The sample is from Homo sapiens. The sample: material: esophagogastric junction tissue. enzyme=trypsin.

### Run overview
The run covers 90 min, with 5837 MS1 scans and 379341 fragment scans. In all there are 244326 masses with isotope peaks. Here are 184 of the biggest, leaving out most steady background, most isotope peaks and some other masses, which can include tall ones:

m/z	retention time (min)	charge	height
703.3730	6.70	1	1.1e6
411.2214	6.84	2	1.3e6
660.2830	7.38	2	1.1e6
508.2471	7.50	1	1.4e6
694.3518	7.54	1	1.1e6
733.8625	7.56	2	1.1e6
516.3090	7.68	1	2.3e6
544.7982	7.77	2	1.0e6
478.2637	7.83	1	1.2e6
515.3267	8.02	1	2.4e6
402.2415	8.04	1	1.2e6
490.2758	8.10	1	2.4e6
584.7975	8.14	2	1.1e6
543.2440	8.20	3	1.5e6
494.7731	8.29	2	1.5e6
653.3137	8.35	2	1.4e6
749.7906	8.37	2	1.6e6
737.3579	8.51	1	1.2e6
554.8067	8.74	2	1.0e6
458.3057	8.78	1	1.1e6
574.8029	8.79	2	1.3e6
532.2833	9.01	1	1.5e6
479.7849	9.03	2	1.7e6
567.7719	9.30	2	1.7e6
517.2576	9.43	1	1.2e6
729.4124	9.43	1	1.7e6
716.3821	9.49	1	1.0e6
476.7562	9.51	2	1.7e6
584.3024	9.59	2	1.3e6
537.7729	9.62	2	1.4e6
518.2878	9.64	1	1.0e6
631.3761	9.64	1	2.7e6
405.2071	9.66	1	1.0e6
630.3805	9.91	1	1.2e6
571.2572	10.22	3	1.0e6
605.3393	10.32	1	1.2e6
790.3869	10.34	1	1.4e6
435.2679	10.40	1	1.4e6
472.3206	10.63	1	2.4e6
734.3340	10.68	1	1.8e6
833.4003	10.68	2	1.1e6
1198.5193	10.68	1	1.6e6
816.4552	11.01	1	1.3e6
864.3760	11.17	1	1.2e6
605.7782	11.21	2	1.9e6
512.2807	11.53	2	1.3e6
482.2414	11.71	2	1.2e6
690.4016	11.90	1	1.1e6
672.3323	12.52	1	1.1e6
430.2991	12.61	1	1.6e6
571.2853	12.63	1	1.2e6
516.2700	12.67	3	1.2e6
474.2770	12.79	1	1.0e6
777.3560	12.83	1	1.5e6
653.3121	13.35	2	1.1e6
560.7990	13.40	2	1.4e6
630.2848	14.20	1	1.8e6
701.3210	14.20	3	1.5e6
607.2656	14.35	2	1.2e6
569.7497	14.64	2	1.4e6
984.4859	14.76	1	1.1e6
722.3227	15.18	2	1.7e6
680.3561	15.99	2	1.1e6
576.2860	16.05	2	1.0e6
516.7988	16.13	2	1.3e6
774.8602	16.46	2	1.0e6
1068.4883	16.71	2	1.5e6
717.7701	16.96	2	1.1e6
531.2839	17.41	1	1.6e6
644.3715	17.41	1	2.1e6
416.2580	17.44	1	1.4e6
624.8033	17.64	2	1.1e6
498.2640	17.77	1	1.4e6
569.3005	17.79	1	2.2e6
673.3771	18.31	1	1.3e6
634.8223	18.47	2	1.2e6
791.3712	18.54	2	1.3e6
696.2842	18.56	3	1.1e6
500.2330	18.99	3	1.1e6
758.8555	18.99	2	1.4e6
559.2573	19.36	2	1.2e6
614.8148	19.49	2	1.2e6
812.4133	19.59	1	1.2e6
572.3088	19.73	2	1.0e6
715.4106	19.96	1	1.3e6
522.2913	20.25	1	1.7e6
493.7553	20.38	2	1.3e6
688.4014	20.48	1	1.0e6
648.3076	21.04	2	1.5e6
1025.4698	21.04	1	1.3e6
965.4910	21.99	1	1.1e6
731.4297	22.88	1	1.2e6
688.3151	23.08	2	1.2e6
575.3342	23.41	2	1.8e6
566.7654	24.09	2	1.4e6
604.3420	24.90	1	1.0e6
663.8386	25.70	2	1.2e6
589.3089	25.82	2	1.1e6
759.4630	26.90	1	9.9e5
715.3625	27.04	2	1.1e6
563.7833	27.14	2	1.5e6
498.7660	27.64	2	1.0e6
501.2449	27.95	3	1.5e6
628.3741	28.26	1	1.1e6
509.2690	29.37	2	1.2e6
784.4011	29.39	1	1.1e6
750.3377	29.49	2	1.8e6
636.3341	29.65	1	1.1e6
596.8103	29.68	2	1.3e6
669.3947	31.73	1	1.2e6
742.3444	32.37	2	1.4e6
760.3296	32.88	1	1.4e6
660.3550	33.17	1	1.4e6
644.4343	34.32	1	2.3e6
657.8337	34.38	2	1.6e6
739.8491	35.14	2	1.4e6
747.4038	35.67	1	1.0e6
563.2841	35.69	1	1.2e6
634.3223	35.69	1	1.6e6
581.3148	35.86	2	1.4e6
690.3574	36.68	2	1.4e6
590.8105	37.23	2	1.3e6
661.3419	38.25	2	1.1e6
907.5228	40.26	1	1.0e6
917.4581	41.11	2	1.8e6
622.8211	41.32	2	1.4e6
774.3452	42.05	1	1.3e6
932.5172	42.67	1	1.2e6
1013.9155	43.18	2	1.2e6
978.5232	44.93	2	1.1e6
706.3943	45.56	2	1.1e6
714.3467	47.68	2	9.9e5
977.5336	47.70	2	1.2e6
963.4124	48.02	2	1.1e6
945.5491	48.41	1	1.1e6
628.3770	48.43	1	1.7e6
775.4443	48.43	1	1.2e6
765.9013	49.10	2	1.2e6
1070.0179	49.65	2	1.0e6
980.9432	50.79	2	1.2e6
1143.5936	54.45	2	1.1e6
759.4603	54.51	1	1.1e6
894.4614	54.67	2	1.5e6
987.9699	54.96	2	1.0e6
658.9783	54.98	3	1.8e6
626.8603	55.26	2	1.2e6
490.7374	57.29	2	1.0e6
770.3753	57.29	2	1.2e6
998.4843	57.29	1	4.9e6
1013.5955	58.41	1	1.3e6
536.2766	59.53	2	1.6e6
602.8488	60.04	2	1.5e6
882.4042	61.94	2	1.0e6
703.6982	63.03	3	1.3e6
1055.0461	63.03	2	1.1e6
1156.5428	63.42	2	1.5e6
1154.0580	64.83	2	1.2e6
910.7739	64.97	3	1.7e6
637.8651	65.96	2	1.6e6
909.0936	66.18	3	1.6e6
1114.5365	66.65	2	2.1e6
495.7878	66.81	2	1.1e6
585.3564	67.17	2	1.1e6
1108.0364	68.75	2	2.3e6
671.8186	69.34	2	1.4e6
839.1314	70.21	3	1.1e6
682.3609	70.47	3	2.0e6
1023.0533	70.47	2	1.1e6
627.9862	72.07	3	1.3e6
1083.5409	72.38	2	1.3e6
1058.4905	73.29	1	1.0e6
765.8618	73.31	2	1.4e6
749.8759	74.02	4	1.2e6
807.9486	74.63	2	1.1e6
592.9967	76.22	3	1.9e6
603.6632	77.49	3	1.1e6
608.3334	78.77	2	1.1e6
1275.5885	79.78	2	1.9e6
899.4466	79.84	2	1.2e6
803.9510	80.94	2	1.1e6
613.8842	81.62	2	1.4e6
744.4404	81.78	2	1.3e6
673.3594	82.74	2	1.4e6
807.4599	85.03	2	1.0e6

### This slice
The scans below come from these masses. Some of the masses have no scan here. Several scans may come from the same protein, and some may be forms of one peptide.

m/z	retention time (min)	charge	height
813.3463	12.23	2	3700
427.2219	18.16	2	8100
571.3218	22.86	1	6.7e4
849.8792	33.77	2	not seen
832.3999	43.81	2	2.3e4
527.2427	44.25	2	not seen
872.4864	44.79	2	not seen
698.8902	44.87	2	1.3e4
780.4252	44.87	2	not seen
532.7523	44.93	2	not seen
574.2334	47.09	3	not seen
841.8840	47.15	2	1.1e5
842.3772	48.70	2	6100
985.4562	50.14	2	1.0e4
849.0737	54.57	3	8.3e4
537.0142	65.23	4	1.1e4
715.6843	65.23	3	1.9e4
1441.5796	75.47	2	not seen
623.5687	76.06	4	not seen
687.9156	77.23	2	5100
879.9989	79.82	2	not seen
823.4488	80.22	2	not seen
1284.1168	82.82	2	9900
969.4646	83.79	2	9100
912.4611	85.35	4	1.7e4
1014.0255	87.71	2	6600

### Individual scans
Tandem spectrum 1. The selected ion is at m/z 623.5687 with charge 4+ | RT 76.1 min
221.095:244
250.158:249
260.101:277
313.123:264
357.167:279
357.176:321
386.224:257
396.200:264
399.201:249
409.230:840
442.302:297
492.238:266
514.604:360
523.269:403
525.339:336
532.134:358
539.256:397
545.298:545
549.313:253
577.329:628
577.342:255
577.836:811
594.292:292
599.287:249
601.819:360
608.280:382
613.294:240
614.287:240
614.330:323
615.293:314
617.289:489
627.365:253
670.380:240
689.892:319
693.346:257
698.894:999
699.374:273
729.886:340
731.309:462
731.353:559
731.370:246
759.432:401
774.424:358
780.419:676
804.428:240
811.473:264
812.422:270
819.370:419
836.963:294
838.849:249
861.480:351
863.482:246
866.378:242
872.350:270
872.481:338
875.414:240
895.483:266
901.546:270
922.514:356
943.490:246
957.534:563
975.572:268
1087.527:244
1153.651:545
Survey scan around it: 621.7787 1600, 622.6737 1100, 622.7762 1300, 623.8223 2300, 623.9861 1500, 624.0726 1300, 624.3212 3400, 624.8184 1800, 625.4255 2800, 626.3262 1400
Putative peptide: ELYNPMALYGSVPVLLAHNPHR
ID confidence: confident
Source protein: Neutral alpha-glucosidase AB (GANAB, Q14697)
Fragment assignments: 409.230 y3; 523.269 y4; 577.329 y10^2+; 599.287 b5-H2O; 617.289 b5; 670.380 y12^2+; 689.892 y13-H2O^2+; 698.894 y13^2+; 731.309 b6-NH3; 731.370 y6; 780.419 y14^2+; 819.370 b7; 836.963 y15^2+; 863.482 y16-H2O^2+; 872.481 y16^2+; 957.534 y8; 1153.651 y10

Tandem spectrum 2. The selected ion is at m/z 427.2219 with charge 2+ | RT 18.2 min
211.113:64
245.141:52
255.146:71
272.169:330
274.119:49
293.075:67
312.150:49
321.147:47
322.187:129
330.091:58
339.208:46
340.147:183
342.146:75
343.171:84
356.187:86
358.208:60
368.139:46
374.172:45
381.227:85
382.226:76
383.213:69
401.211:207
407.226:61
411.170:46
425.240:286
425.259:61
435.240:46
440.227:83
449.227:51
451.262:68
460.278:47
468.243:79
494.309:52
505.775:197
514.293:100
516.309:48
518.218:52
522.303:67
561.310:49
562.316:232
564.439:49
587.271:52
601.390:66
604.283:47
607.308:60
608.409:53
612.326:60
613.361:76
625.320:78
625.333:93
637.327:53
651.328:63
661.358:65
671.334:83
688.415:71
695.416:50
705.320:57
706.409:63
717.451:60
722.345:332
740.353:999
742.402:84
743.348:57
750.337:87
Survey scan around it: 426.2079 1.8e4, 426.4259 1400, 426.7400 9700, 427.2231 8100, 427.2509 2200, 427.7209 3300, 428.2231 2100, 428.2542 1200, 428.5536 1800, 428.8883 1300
Putative peptide: IDE(-h2o)LEPR
ID confidence: leaning
Close rivals: ID(-h2o)ELEPR, doubtful
Source protein: Neutral alpha-glucosidase AB (GANAB, Q14697)
Fragment assignments for the first candidate: 255.146 y2-NH3; 272.169 y2; 312.150 a3; 340.147 b3; 401.211 y3; 514.293 y4; 625.320 y5; 722.345 y6-H2O; 740.353 y6

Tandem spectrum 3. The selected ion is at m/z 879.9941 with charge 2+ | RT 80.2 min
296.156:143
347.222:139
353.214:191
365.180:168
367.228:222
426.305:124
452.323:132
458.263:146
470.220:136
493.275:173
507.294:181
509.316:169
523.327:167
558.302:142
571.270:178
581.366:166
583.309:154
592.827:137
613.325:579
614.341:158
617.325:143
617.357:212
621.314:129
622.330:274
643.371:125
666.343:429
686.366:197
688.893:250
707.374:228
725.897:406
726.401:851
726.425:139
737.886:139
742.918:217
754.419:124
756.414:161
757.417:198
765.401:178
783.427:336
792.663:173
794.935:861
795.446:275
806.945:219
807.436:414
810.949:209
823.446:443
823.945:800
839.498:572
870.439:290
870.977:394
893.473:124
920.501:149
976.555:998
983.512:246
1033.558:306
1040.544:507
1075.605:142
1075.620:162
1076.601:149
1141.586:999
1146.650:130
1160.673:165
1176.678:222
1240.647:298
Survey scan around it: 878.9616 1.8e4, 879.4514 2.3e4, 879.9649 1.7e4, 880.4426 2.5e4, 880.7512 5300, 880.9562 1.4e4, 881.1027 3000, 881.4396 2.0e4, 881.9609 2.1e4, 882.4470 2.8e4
Putative peptide: LGPDSLTVHLIHEVTK
ID confidence: confident
Source protein: Neutral alpha-glucosidase AB (GANAB, Q14697)
Fragment assignments: 365.180 b4-H2O; 458.263 y4-H2O; 470.220 b5; 493.275 int LIHE; 583.309 b6; 613.325 y5; 666.343 b7-H2O; 688.893 y12^2+; 726.425 y6; 737.886 y13-NH3^2+; 756.414 b14^2+; 765.401 b8-H2O; 783.427 b8; 794.935 y14^2+; 806.945 b15^2+; 823.446 y15^2+; 823.945 y15^2+ isotope; 839.498 y7; 870.977 precursor-H2O^2+; 920.501 b9; 976.555 y8; 1033.558 b10; 1075.620 y9; 1146.650 b11; 1176.678 y10

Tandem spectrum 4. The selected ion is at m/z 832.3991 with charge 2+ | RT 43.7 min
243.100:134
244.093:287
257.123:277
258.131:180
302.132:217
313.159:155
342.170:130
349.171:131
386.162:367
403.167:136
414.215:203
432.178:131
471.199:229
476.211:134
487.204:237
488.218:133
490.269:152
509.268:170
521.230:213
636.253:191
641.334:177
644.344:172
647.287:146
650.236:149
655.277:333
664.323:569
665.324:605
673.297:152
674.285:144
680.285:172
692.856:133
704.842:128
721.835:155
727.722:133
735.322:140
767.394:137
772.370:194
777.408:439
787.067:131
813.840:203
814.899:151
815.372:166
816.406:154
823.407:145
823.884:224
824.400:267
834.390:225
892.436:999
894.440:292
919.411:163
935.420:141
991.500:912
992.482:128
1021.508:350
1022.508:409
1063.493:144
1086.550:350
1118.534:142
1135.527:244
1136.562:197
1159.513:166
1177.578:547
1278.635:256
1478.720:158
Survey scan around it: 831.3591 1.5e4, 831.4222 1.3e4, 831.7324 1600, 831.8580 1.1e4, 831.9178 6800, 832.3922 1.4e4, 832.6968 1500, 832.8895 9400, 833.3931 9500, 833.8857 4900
Putative peptide: NAAETWVDISSNTAGK
ID confidence: confident
Source protein: Neutral alpha-glucosidase AB (GANAB, Q14697)
Fragment assignments: 257.123 b3; 302.132 int AET; 386.162 b4; 490.269 y5; 647.287 y7-NH3; 655.277 b6-H2O; 664.323 y7; 673.297 b6; 772.370 b7; 777.408 y8; 823.407 precursor-H2O^2+; 823.884 precursor-NH3^2+; 892.436 y9; 991.500 y10; 1177.578 y11; 1278.635 y12; 1478.720 y14

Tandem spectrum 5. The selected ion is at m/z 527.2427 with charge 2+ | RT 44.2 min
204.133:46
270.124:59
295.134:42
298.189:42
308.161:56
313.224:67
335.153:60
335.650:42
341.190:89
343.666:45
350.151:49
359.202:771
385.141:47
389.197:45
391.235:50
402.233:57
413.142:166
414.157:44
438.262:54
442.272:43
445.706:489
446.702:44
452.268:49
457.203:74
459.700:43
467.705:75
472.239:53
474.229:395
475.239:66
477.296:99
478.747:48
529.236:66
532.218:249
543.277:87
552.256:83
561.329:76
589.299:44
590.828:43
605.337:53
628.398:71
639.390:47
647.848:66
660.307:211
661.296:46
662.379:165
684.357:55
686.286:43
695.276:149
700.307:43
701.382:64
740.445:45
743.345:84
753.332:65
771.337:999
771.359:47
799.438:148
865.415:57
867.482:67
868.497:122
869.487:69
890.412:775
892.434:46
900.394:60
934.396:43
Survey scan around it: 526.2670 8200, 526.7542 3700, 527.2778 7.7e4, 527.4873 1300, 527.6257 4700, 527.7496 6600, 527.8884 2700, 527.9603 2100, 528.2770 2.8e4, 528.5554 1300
Putative peptide: YFT(-h2o)WDPSR
ID confidence: fairly confident
Source protein: Neutral alpha-glucosidase AB (GANAB, Q14697)
Fragment assignments: 341.190 y3-H2O; 359.202 y3; 445.706 y7^2+; 457.203 y4-NH3; 474.229 y4; 532.218 int FT(-h2o)WD; 660.307 y5; 695.276 b5; 743.345 y6; 890.412 y7

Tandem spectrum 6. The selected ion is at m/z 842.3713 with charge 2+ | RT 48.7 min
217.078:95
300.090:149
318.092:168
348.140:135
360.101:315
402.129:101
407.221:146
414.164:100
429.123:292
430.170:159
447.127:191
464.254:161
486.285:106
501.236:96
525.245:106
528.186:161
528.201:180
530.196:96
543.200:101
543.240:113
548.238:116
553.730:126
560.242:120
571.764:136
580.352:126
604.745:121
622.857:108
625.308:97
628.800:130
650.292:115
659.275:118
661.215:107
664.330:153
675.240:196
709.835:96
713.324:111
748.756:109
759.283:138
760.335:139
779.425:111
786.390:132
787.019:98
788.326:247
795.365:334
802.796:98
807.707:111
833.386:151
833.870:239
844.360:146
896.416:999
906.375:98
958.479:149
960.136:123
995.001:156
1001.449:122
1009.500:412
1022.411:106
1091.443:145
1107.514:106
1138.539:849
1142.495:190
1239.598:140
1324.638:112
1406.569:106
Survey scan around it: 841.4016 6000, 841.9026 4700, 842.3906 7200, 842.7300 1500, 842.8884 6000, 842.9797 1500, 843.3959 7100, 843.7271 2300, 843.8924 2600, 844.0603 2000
Putative peptide: DEN(deam)SVELTMAEGPYK
ID confidence: fairly confident
Source protein: Neutral alpha-glucosidase AB (GANAB, Q14697)
Fragment assignments: 217.078 a2; 360.101 b3; 407.221 y3; 429.123 b4-H2O; 447.127 b4; 464.254 y4; 528.201 b5-H2O; 664.330 y6; 675.240 b6; 760.335 a7; 788.326 b7; 795.365 y7; 833.870 precursor-NH3^2+; 896.416 y8; 1009.500 y9; 1091.443 b10; 1138.539 y10; 1324.638 y12

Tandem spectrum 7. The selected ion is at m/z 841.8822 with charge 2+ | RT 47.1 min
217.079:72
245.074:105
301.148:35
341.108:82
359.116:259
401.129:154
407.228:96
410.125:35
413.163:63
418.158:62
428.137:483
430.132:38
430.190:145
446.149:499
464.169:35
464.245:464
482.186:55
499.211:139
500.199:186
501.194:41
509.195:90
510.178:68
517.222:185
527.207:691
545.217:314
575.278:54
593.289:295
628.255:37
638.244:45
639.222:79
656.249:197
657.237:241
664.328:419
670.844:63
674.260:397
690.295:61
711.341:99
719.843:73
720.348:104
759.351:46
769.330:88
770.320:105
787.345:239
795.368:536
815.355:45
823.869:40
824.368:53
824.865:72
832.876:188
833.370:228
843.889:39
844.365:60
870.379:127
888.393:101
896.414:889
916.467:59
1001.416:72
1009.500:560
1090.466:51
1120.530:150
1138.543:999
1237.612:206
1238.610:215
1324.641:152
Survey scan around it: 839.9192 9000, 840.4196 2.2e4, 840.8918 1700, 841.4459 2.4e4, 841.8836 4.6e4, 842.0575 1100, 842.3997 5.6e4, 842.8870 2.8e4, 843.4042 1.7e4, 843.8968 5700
Compared with scan 6, the neutral mass is about 0.98 Da lighter. Recurring here: that scan's y3, y4, y6, y7, y8, y9, y10 and y12. Shifted by that mass: that scan's b3 to 359.116, b4 to 446.149, b6 to 674.260, b7 to 787.345, b10 to 1090.466.
Putative peptide: DENSVELTMAEGPYK
ID confidence: confident
Source protein: Neutral alpha-glucosidase AB (GANAB, Q14697)
Fragment assignments: 217.079 a2; 245.074 b2; 301.148 int NSV; 341.108 b3-H2O; 359.116 b3; 407.228 y3; 418.158 a4; 428.137 b4-H2O; 430.190 int ENSV; 446.149 b4; 464.245 y4; 517.222 a5; 527.207 b5-H2O; 545.217 b5; 575.278 y5-H2O; 593.289 y5; 656.249 b6-H2O; 657.237 b6-NH3; 664.328 y6; 674.260 b6; 719.843 y13^2+; 720.348 y13^2+ isotope; 759.351 a7; 769.330 b7-H2O; 770.320 b7-NH3; 787.345 b7; 795.368 y7; 832.876 precursor-H2O^2+; 833.370 precursor-NH3^2+; 870.379 b8-H2O; 888.393 b8; 896.414 y8; 1001.416 b9-H2O; 1009.500 y9; 1090.466 b10; 1120.530 y10-H2O; 1138.543 y10; 1237.612 y11; 1238.610 y11 isotope; 1324.641 y12

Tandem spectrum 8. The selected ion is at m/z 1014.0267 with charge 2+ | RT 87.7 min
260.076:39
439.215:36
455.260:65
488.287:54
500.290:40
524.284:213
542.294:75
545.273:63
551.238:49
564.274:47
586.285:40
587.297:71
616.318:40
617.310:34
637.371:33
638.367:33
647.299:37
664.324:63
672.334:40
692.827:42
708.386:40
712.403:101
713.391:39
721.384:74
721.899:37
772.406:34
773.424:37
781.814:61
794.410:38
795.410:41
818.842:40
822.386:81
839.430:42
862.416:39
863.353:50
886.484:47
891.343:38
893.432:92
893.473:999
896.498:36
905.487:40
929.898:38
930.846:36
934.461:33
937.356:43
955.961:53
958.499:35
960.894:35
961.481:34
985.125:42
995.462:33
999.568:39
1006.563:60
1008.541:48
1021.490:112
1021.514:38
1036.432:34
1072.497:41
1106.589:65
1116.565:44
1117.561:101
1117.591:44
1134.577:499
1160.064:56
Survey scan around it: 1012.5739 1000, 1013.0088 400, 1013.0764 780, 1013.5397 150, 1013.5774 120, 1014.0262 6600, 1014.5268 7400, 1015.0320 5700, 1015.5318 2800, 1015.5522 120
Putative peptide: QYASLTGTQALPPLFSLGY
ID confidence: fairly confident
Source protein: Neutral alpha-glucosidase AB (GANAB, Q14697)
Fragment assignments: 439.215 y4; 455.260 int PPLF; 542.294 int PPLFS; 545.273 b5-H2O; 586.285 y5; 647.299 b6-NH3; 664.324 b6; 822.386 b8; 893.473 y8; 1006.563 y9; 1021.490 b10; 1116.565 b11-H2O; 1117.561 b11-NH3; 1134.577 b11

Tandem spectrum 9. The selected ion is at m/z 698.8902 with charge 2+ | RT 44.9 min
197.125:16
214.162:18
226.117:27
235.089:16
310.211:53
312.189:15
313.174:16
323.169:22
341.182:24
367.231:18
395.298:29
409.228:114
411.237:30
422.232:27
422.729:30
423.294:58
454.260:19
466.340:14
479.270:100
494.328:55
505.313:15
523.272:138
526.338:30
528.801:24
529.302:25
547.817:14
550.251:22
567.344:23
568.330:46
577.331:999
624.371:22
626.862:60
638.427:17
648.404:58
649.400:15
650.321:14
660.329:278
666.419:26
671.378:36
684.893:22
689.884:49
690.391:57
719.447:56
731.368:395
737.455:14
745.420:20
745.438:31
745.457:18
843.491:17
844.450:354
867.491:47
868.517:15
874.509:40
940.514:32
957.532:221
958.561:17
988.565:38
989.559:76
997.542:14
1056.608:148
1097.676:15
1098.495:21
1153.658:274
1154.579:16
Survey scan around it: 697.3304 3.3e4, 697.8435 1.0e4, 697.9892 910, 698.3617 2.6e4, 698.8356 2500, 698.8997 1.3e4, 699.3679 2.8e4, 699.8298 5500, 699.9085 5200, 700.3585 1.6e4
Against scan 1, this peptide measures about 1094.48 Da lighter. The peaks in common include that scan's y3, y4, y6, y8, y10 and y10^2+.
Putative peptide: GSVPVLLAHNPHR
ID confidence: confident
Source protein: Neutral alpha-glucosidase AB (GANAB, Q14697)
Fragment assignments: 226.117 b3-H2O; 310.211 int PVL; 323.169 b4-H2O; 341.182 b4; 409.228 y3; 422.232 b5-H2O; 422.729 y7^2+; 423.294 int PVLL; 479.270 y8^2+; 494.328 int PVLLA; 523.272 y4; 528.801 y9^2+; 529.302 y9^2+ isotope; 577.331 y10^2+; 626.862 y11^2+; 648.404 b7-H2O; 660.329 y5; 666.419 b7; 689.884 precursor-H2O^2+; 690.391 precursor-H2O^2+ isotope; 719.447 b8-H2O; 731.368 y6; 737.455 b8; 844.450 y7; 874.509 b9; 940.514 y8-NH3; 957.532 y8; 988.565 b10; 1056.608 y9; 1153.658 y10

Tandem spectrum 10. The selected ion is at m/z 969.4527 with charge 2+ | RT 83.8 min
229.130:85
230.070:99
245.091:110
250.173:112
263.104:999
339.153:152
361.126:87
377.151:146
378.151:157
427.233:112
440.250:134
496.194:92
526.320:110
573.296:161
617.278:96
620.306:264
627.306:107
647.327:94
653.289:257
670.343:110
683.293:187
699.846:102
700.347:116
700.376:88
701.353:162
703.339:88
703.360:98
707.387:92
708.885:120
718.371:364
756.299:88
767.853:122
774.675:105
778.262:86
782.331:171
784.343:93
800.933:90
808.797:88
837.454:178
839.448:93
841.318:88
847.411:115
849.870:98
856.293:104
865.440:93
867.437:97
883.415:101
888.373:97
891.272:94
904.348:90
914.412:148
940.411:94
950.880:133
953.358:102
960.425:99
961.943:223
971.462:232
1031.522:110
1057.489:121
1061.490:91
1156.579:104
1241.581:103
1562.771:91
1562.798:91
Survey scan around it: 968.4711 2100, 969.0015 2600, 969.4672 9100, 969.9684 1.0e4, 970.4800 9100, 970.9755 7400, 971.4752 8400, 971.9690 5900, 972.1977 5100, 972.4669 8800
Putative peptide: LYNLDVFQYELYNPM(ox)
ID confidence: leaning
Close rivals: LYNLDVFQYELYNP(ox)M, doubtful
Source protein: Neutral alpha-glucosidase AB (GANAB, Q14697)
Fragment assignments for the first candidate: 263.104 y2; 377.151 y3; 653.289 y5; 700.376 b6-H2O; 701.353 b6-NH3; 718.371 b6; 782.331 y6; 865.440 b7; 960.425 precursor-H2O^2+; 1156.579 b9

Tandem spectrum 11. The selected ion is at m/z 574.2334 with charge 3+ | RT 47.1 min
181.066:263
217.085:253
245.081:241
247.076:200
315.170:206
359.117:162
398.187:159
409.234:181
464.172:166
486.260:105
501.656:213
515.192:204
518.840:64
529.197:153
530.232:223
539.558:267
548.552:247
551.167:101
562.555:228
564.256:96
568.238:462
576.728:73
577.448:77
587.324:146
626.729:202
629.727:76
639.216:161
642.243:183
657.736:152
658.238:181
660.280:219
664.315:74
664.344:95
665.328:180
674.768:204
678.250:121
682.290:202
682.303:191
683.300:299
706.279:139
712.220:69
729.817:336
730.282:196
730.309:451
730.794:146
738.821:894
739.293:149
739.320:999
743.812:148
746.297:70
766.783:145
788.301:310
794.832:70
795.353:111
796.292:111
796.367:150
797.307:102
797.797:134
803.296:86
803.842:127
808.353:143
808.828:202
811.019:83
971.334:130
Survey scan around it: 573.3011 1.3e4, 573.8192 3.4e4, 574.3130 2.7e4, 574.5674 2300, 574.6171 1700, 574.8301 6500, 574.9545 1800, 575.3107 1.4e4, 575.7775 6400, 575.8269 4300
Putative peptide: no confident match

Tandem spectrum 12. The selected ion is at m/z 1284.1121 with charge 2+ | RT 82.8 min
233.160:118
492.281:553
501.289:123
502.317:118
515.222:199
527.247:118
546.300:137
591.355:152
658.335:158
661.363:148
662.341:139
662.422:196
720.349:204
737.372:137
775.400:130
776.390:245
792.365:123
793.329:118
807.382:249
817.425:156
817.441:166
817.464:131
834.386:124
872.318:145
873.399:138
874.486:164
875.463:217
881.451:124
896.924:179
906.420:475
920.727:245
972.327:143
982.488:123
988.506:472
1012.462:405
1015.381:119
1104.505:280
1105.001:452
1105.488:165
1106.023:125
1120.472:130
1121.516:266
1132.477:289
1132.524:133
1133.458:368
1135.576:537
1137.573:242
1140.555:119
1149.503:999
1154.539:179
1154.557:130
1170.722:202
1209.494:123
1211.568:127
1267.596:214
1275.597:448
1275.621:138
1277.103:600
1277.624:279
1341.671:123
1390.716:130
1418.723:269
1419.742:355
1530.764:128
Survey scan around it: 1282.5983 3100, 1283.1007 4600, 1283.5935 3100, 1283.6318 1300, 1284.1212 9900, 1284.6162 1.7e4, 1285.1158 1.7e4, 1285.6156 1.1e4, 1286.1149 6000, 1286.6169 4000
Putative peptide: LFVWNDMNEPSVFNGPEVTMLK
ID confidence: confident
Source protein: Neutral alpha-glucosidase AB (GANAB, Q14697)
Fragment assignments: 233.160 a2; 492.281 y4; 515.222 int VWND; 546.300 b4; 591.355 y5; 817.441 y7; 874.486 y8; 896.924 y16^2+; 906.420 b7; 988.506 y9; 1104.505 y19^2+; 1105.001 y19^2+ isotope; 1132.477 b9-NH3; 1135.576 y10; 1149.503 b9; 1275.597 precursor-NH3^2+; 1418.723 y13; 1530.764 y14-NH3

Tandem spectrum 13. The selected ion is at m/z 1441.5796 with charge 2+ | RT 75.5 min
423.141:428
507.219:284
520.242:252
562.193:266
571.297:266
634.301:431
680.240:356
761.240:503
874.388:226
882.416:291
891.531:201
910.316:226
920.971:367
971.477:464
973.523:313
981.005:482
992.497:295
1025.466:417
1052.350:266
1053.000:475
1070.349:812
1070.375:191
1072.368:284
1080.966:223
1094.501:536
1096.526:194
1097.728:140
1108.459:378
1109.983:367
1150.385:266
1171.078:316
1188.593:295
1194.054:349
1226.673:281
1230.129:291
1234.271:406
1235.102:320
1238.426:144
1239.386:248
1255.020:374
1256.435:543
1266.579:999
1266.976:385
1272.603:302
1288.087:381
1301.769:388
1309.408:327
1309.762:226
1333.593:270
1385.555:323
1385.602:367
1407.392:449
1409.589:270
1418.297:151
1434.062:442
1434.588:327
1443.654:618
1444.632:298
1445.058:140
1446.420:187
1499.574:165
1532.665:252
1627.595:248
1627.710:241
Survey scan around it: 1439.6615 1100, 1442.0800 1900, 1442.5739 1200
Putative peptide: DGSDYEGWC(cam)WPGSAGYPDFTNPTM(ox)R
ID confidence: fairly confident
Source protein: Neutral alpha-glucosidase AB (GANAB, Q14697)
Fragment assignments: 634.301 y5; 882.416 y7; 910.316 b8; 1052.350 b9-H2O; 1070.349 b9; 1094.501 y9; 1108.459 y19^2+; 1238.426 b10-H2O; 1256.435 b10; 1385.602 y12

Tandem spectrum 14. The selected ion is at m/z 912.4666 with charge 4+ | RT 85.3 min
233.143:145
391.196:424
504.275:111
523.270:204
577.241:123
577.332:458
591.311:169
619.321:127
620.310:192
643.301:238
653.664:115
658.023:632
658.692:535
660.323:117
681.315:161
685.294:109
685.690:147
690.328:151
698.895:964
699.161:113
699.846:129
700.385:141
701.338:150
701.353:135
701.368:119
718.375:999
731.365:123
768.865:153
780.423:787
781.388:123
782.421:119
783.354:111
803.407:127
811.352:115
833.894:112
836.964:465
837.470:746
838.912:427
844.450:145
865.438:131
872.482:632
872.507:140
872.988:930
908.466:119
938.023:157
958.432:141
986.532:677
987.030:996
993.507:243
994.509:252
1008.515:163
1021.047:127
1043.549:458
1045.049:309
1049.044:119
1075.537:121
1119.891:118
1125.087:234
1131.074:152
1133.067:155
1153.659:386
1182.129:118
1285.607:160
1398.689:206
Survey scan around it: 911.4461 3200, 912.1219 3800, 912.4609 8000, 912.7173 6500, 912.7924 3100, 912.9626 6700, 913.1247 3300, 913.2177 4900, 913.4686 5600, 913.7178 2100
Compared with scan 1, this peptide measures about 1155.59 Da heavier. Shared peaks include that scan's y4, y6, y10, y10^2+, y13^2+, y14^2+, y15^2+ and y16^2+.
Putative peptide: LYNLDVFQYELYNPMALYGSVPVLLAHNPHR
ID confidence: confident
Source protein: Neutral alpha-glucosidase AB (GANAB, Q14697)
Fragment assignments: 391.196 b3; 504.275 b4; 523.270 y4; 577.332 y10^2+; 643.301 y5-NH3; 658.023 y18^3+; 660.323 y5; 698.895 y13^2+; 701.353 b6-NH3; 718.375 b6; 731.365 y6; 780.423 y14^2+; 836.964 y15^2+; 837.470 y15^2+ isotope; 844.450 y7; 865.438 b7; 872.482 y16^2+; 872.988 y16^2+ isotope; 986.532 y18^2+; 987.030 y18^2+ isotope; 993.507 b8; 994.509 b8 isotope; 1043.549 y19^2+; 1125.087 y20^2+; 1153.659 y10; 1285.607 b10; 1398.689 b11

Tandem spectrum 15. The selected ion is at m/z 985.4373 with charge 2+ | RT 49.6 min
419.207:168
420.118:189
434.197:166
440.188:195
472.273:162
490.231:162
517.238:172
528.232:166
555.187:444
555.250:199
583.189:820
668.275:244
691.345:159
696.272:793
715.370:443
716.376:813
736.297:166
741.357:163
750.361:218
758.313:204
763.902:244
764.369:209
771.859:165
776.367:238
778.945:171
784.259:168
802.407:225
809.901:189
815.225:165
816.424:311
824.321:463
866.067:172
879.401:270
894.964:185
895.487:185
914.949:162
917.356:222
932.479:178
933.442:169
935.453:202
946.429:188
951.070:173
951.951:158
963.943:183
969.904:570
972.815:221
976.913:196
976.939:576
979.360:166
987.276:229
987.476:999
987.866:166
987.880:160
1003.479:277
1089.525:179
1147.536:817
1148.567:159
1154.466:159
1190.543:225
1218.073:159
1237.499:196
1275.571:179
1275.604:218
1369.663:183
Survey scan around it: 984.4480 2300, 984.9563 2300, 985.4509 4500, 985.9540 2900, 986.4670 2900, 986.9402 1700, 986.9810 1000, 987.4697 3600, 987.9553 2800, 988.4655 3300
Putative peptide: (+26)-MM(ox)DYLQGSGETPQTDVR
ID confidence: doubtful
Close rivals: (+26)-M(ox)MDYLQGSGETPQTDVR, doubtful
Source protein: Neutral alpha-glucosidase AB (GANAB, Q14697), if the peptide is right
Fragment assignments for the first candidate: 420.118 b3; 583.189 b4; 668.275 a5; 696.272 b5; 715.370 y6; 816.424 y7; 824.321 b6; 976.913 precursor-NH3^2+; 1089.525 y10; 1154.466 b10; 1237.499 b11-H2O; 1369.663 y13-H2O

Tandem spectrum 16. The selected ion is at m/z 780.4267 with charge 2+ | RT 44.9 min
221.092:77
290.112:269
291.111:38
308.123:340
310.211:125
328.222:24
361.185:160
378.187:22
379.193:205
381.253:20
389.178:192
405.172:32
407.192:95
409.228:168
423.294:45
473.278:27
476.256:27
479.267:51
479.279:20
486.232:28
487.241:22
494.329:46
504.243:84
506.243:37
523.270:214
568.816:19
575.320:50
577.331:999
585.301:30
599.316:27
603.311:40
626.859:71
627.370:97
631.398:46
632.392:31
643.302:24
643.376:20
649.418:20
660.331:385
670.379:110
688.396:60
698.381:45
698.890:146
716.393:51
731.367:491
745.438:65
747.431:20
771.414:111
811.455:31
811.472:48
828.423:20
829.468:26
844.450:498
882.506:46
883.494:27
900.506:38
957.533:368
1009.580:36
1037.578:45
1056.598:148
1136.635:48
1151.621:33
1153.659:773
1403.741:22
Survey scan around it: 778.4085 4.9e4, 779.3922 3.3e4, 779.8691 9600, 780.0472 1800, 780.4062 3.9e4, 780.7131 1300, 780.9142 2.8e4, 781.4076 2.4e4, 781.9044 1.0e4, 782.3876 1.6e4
Compared with scan 9, the neutral mass is about 163.07 Da heavier. Recurring here: scan 9's y6, y7, y8, y8^2+, y9, y10, y10^2+ and y11^2+. Moved by the same mass: scan 9's b4 to 504.243 (b5 here), b9 to 1037.578 (b10 here), b10 to 1151.621 (b11 here).
Putative peptide: YGSVPVLLAHNPHR
ID confidence: confident
Source protein: Neutral alpha-glucosidase AB (GANAB, Q14697)
Fragment assignments: 221.092 b2; 290.112 b3-H2O; 308.123 b3; 310.211 int PVL; 379.193 a4; 389.178 b4-H2O; 407.192 b4; 409.228 y3; 423.294 int PVLL; 479.267 y8^2+; 486.232 b5-H2O; 494.329 int PVLLA; 504.243 b5; 506.243 y4-NH3; 523.270 y4; 568.816 y10-NH3^2+; 575.320 a6; 577.331 y10^2+; 585.301 b6-H2O; 603.311 b6; 626.859 y11^2+; 643.302 y5-NH3; 660.331 y5; 670.379 y12^2+; 688.396 a7; 698.381 b7-H2O; 698.890 y13^2+; 716.393 b7; 731.367 y6; 771.414 precursor-H2O^2+; 811.472 b8-H2O; 829.468 b8; 844.450 y7; 882.506 b9-H2O; 900.506 b9; 957.533 y8; 1009.580 a10; 1037.578 b10; 1056.598 y9; 1136.635 y10-NH3; 1151.621 b11; 1153.659 y10

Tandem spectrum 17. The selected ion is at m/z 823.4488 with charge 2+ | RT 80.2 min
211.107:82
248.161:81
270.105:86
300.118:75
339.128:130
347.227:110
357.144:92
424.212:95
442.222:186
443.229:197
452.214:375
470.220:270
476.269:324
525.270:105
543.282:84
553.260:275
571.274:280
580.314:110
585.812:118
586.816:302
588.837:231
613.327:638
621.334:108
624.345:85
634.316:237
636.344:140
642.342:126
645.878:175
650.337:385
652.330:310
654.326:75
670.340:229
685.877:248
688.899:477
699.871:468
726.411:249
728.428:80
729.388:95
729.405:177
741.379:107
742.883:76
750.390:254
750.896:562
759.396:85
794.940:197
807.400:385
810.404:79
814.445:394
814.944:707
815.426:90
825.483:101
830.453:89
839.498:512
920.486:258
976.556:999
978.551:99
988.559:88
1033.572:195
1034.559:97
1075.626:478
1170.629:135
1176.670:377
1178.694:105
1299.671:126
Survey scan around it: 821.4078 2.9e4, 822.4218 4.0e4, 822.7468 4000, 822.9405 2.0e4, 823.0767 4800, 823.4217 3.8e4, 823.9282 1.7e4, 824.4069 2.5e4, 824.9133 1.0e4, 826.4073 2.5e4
Compared with scan 3, this peptide measures about 113.09 Da lighter. Shared peaks include scan 3's y5, y6, y7, y8, y9, y10, y12^2+ and y14^2+. Shifted by that mass: scan 3's b6 to 470.220 (b5 here), b8 to 670.340 (b7 here), b9 to 807.400 (b8 here), b10 to 920.486 (b9 here), b11 to 1033.572 (b10 here).
Putative peptide: GPDSLTVHLIHEVTK
ID confidence: confident
Source protein: Neutral alpha-glucosidase AB (GANAB, Q14697)
Fragment assignments: 248.161 y2; 270.105 b3; 300.118 int PDS; 339.128 b4-H2O; 347.227 y3; 357.144 b4; 452.214 b5-H2O; 470.220 b5; 476.269 y4; 553.260 b6-H2O; 571.274 b6; 585.812 b11^2+; 588.837 y10^2+; 613.327 y5; 642.342 a7; 650.337 b12^2+; 652.330 b7-H2O; 670.340 b7; 688.899 y12^2+; 699.871 b13^2+; 726.411 y6; 741.379 b14-H2O^2+; 750.390 b14^2+; 794.940 y14^2+; 807.400 b8; 814.445 precursor-H2O^2+; 814.944 precursor-NH3^2+; 839.498 y7; 920.486 b9; 976.556 y8; 1033.572 b10; 1075.626 y9; 1170.629 b11; 1176.670 y10; 1299.671 b12

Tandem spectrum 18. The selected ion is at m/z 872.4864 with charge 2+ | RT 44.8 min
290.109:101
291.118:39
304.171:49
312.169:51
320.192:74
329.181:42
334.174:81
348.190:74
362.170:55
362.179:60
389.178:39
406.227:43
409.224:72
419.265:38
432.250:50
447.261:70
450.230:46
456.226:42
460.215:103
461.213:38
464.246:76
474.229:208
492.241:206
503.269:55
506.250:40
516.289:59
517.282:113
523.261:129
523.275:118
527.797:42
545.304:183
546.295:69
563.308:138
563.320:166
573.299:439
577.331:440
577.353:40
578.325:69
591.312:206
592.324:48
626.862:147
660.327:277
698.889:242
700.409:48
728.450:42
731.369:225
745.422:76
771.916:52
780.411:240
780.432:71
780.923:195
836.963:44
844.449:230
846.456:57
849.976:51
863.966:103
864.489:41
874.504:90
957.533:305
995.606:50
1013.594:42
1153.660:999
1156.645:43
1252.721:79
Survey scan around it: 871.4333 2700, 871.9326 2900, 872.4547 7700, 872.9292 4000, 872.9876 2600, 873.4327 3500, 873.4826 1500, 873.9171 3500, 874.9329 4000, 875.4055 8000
Against scan 16, the neutral mass is about 184.12 Da heavier. Recurring here: scan 16's y5, y6, y7, y8, y10, y10^2+, y11^2+ and y13^2+. Shifted by that mass: scan 16's b3 to 492.241 (b5 here), b4 to 591.312 (b6 here), b8 to 1013.594 (b10 here).
Putative peptide: ALYGSVPVLLAHNPHR
ID confidence: confident
Source protein: Neutral alpha-glucosidase AB (GANAB, Q14697)
Fragment assignments: 320.192 a3; 334.174 int LYG; 348.190 b3; 409.224 y3; 464.246 a5; 474.229 b5-H2O; 492.241 b5; 506.250 y4-NH3; 523.275 y4; 563.320 a6; 573.299 b6-H2O; 577.331 y10^2+; 591.312 b6; 626.862 y11^2+; 660.327 y5; 698.889 y13^2+; 731.369 y6; 771.916 y14-NH3^2+; 780.432 y14^2+; 836.963 y15^2+; 844.449 y7; 863.966 precursor-NH3^2+; 957.533 y8; 995.606 b10-H2O; 1013.594 b10; 1153.660 y10; 1252.721 y11

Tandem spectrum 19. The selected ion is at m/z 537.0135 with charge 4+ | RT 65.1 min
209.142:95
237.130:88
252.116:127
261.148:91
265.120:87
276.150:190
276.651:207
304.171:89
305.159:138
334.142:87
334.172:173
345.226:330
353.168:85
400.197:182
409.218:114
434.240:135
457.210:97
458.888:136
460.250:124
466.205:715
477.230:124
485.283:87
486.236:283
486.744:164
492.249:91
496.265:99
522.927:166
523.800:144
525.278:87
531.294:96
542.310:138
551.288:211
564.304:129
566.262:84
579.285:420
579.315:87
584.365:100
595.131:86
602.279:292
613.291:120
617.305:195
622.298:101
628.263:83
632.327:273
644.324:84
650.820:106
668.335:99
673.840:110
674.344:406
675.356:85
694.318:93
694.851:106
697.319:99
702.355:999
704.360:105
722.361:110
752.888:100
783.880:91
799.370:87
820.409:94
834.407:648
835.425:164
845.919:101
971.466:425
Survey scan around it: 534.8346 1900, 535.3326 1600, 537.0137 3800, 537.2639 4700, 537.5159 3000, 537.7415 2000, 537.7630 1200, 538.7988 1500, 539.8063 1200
Putative peptide: DVHNIYGLYVHMATADGLR
ID confidence: confident
Source protein: Neutral alpha-glucosidase AB (GANAB, Q14697)
Fragment assignments: 334.172 int IYG; 345.226 y3; 400.197 b7^2+; 460.250 y4; 466.205 b4; 477.230 y9-H2O^2+; 486.236 y9^2+; 522.927 y14^3+; 531.294 y5; 551.288 a5; 579.285 b5; 617.305 y11^2+; 632.327 y6; 644.324 y17^3+; 673.840 y12^2+; 702.355 y13^2+; 783.880 y14^2+; 799.370 b7; 834.407 y8; 971.466 y9

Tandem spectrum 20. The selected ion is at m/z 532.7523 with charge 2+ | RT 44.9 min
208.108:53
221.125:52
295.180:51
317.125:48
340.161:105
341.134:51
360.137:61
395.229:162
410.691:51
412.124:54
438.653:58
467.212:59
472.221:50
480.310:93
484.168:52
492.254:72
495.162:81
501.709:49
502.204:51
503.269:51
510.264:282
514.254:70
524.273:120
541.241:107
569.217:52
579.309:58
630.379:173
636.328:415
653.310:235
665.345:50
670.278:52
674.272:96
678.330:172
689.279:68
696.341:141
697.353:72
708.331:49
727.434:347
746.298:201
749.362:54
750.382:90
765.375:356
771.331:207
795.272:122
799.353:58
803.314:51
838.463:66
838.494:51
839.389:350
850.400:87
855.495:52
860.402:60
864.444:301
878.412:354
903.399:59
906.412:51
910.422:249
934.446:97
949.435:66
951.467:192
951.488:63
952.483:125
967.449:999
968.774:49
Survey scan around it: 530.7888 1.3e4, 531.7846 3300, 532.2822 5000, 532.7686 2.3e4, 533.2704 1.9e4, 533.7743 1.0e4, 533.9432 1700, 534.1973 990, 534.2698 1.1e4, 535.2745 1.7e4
Putative peptide: PGAWEETFK
ID confidence: confident
Source protein: Neutral alpha-glucosidase AB (GANAB, Q14697)
Fragment assignments: 208.108 b3-H2O; 360.137 int EET; 395.229 y3; 524.273 y4; 541.241 b5; 653.310 y5; 670.278 b6; 771.331 b7; 839.389 y6; 910.422 y7; 949.435 y8-H2O; 967.449 y8

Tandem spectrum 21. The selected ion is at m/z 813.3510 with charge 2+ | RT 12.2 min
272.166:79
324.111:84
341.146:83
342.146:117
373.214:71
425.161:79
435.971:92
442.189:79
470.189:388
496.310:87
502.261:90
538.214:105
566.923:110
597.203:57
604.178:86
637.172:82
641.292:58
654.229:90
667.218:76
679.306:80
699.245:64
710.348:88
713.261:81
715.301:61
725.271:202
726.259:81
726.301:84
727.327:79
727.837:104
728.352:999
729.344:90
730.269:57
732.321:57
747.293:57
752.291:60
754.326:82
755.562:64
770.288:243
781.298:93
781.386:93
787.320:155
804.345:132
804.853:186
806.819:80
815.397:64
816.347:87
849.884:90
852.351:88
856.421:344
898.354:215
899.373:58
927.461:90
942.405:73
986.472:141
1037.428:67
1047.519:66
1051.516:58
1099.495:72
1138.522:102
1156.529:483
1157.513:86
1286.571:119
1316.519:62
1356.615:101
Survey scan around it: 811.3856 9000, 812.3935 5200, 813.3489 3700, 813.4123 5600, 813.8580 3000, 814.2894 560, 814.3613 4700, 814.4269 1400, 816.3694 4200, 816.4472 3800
Putative peptide: (cam)-DPAEGDGAQPEETPR
ID confidence: fairly confident
Source protein: Neutral alpha-glucosidase AB (GANAB, Q14697)
Fragment assignments: 341.146 b3; 373.214 y3; 470.189 b4; 502.261 y4; 699.245 b7; 710.348 y6-H2O; 727.327 y14^2+; 728.352 y6; 752.291 b8-H2O; 770.288 b8; 804.345 precursor-H2O^2+; 804.853 precursor-NH3^2+; 856.421 y7; 898.354 b9; 927.461 y8; 1099.495 y10; 1138.522 y11-H2O; 1156.529 y11; 1356.615 y13

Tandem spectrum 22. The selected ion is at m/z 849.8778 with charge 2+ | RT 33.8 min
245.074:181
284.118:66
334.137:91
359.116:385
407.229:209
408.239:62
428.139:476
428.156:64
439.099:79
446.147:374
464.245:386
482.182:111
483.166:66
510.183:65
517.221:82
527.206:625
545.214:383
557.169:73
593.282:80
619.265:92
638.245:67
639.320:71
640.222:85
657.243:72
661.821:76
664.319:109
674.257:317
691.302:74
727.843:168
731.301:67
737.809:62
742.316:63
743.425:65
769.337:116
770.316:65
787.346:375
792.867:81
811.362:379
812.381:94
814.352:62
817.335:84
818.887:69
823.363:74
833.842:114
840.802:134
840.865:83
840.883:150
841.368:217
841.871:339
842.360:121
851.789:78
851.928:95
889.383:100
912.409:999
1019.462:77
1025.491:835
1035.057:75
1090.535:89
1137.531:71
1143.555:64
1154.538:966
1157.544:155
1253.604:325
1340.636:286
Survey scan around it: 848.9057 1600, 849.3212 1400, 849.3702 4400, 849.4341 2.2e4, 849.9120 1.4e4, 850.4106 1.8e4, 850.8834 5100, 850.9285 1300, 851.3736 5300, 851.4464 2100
Compared with scan 7, this peptide measures about 15.99 Da heavier. Recurring here: that scan's b4, b5, b6, b7, y3, y4, y5 and y6. Shifted by that mass: that scan's y7 to 811.362, y8 to 912.409, y9 to 1025.491, y10 to 1154.538, y11 to 1253.604.
Putative peptide: DENSVELTM(ox)AEGPYK
ID confidence: confident
Source protein: Neutral alpha-glucosidase AB (GANAB, Q14697)
Fragment assignments: 245.074 b2; 359.116 b3; 407.229 y3; 428.139 b4-H2O; 446.147 b4; 464.245 y4; 517.221 a5; 527.206 b5-H2O; 545.214 b5; 593.282 y5; 657.243 b6-NH3; 661.821 y12-H2O^2+; 664.319 y6; 674.257 b6; 727.843 y13^2+; 769.337 b7-H2O; 770.316 b7-NH3; 787.346 b7; 811.362 y7; 840.883 precursor-H2O^2+; 841.368 precursor-NH3^2+; 841.871 precursor-NH3^2+ isotope; 912.409 y8; 1025.491 y9; 1090.535 y10-CH4SO; 1137.531 y10-NH3; 1154.538 y10; 1253.604 y11; 1340.636 y12

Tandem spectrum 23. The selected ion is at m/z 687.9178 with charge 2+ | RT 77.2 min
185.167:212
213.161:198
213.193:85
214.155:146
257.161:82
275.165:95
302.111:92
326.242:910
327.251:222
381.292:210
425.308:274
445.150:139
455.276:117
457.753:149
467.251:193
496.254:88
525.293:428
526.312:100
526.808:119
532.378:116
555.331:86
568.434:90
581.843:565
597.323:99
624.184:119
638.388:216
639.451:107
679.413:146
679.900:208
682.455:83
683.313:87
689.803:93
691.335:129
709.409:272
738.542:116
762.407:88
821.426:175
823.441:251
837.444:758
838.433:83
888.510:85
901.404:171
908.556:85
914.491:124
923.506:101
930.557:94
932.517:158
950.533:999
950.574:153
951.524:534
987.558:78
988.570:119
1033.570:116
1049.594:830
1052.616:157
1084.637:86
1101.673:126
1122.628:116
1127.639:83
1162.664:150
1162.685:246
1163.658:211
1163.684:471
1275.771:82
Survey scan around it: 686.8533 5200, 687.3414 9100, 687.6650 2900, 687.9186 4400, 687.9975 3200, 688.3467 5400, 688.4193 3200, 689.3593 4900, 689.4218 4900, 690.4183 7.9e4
Putative peptide: VLLVLELQGLQK with a sodium ion in place of a proton (+21.982 Da) (unlocalised)
ID confidence: fairly confident
Source protein: Neutral alpha-glucosidase AB (GANAB, Q14697)
Fragment assignments: 185.167 a2; 213.161 b2; 257.161 y2-H2O; 326.242 b3; 425.308 b4; 467.251 y8-NH3^2+; 525.293 y9^2+; 581.843 y10^2+; 638.388 y11^2+; 679.413 precursor-NH3^2+; 837.444 y7; 930.557 b8; 932.517 y8-H2O; 950.533 y8; 1049.594 y9; 1162.685 y10; 1275.771 y11

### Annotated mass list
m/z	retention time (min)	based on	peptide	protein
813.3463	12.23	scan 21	(cam)-DPAEGDGAQPEETPR	GANAB
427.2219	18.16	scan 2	IDE(-h2o)LEPR (site uncertain)	GANAB
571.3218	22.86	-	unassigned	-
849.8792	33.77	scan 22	DENSVELTM(ox)AEGPYK	GANAB
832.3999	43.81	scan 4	NAAETWVDISSNTAGK	GANAB
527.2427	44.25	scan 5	YFT(-h2o)WDPSR	GANAB
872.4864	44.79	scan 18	ALYGSVPVLLAHNPHR	GANAB
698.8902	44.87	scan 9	GSVPVLLAHNPHR	GANAB
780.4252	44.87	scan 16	YGSVPVLLAHNPHR	GANAB
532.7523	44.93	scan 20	PGAWEETFK	GANAB
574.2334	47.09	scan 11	unassigned	-
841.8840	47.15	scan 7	DENSVELTMAEGPYK	GANAB
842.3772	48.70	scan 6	DEN(deam)SVELTMAEGPYK	GANAB
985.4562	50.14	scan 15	(+26)-MM(ox)DYLQGSGETPQTDVR (only a guess)	GANAB, if the peptide is right
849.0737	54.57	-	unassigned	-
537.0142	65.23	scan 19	DVHNIYGLYVHMATADGLR	GANAB
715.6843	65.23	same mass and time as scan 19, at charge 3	DVHNIYGLYVHMATADGLR	GANAB
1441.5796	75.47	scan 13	DGSDYEGWC(cam)WPGSAGYPDFTNPTM(ox)R	GANAB
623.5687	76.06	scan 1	ELYNPMALYGSVPVLLAHNPHR	GANAB
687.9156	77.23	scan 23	VLLVLELQGLQK, carrying a sodium ion in place of a proton (+21.982 Da) at an undetermined site	GANAB
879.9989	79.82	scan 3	LGPDSLTVHLIHEVTK	GANAB
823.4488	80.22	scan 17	GPDSLTVHLIHEVTK	GANAB
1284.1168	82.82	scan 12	LFVWNDMNEPSVFNGPEVTMLK	GANAB
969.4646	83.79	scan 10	LYNLDVFQYELYNPM(ox) (site uncertain)	GANAB
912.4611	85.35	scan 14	LYNLDVFQYELYNPMALYGSVPVLLAHNPHR	GANAB
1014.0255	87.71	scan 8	QYASLTGTQALPPLFSLGY	GANAB

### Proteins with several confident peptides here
- Scans 1, 2, 3, 4, 5, 6, 7, 8, 9, 10, 12, 13, 14, 16, 17, 18, 19, 20, 21, 22 and 23: 19 peptides of Neutral alpha-glucosidase AB (GANAB, Q14697). These scans cover residues 69-96, 103-109, 134-148, 192-206, 223-231, 279-309, 317-332, 378-396, 438-445, 494-518, 537-558 and 570-588 of its 944 residues. Scan 15 may belong here too.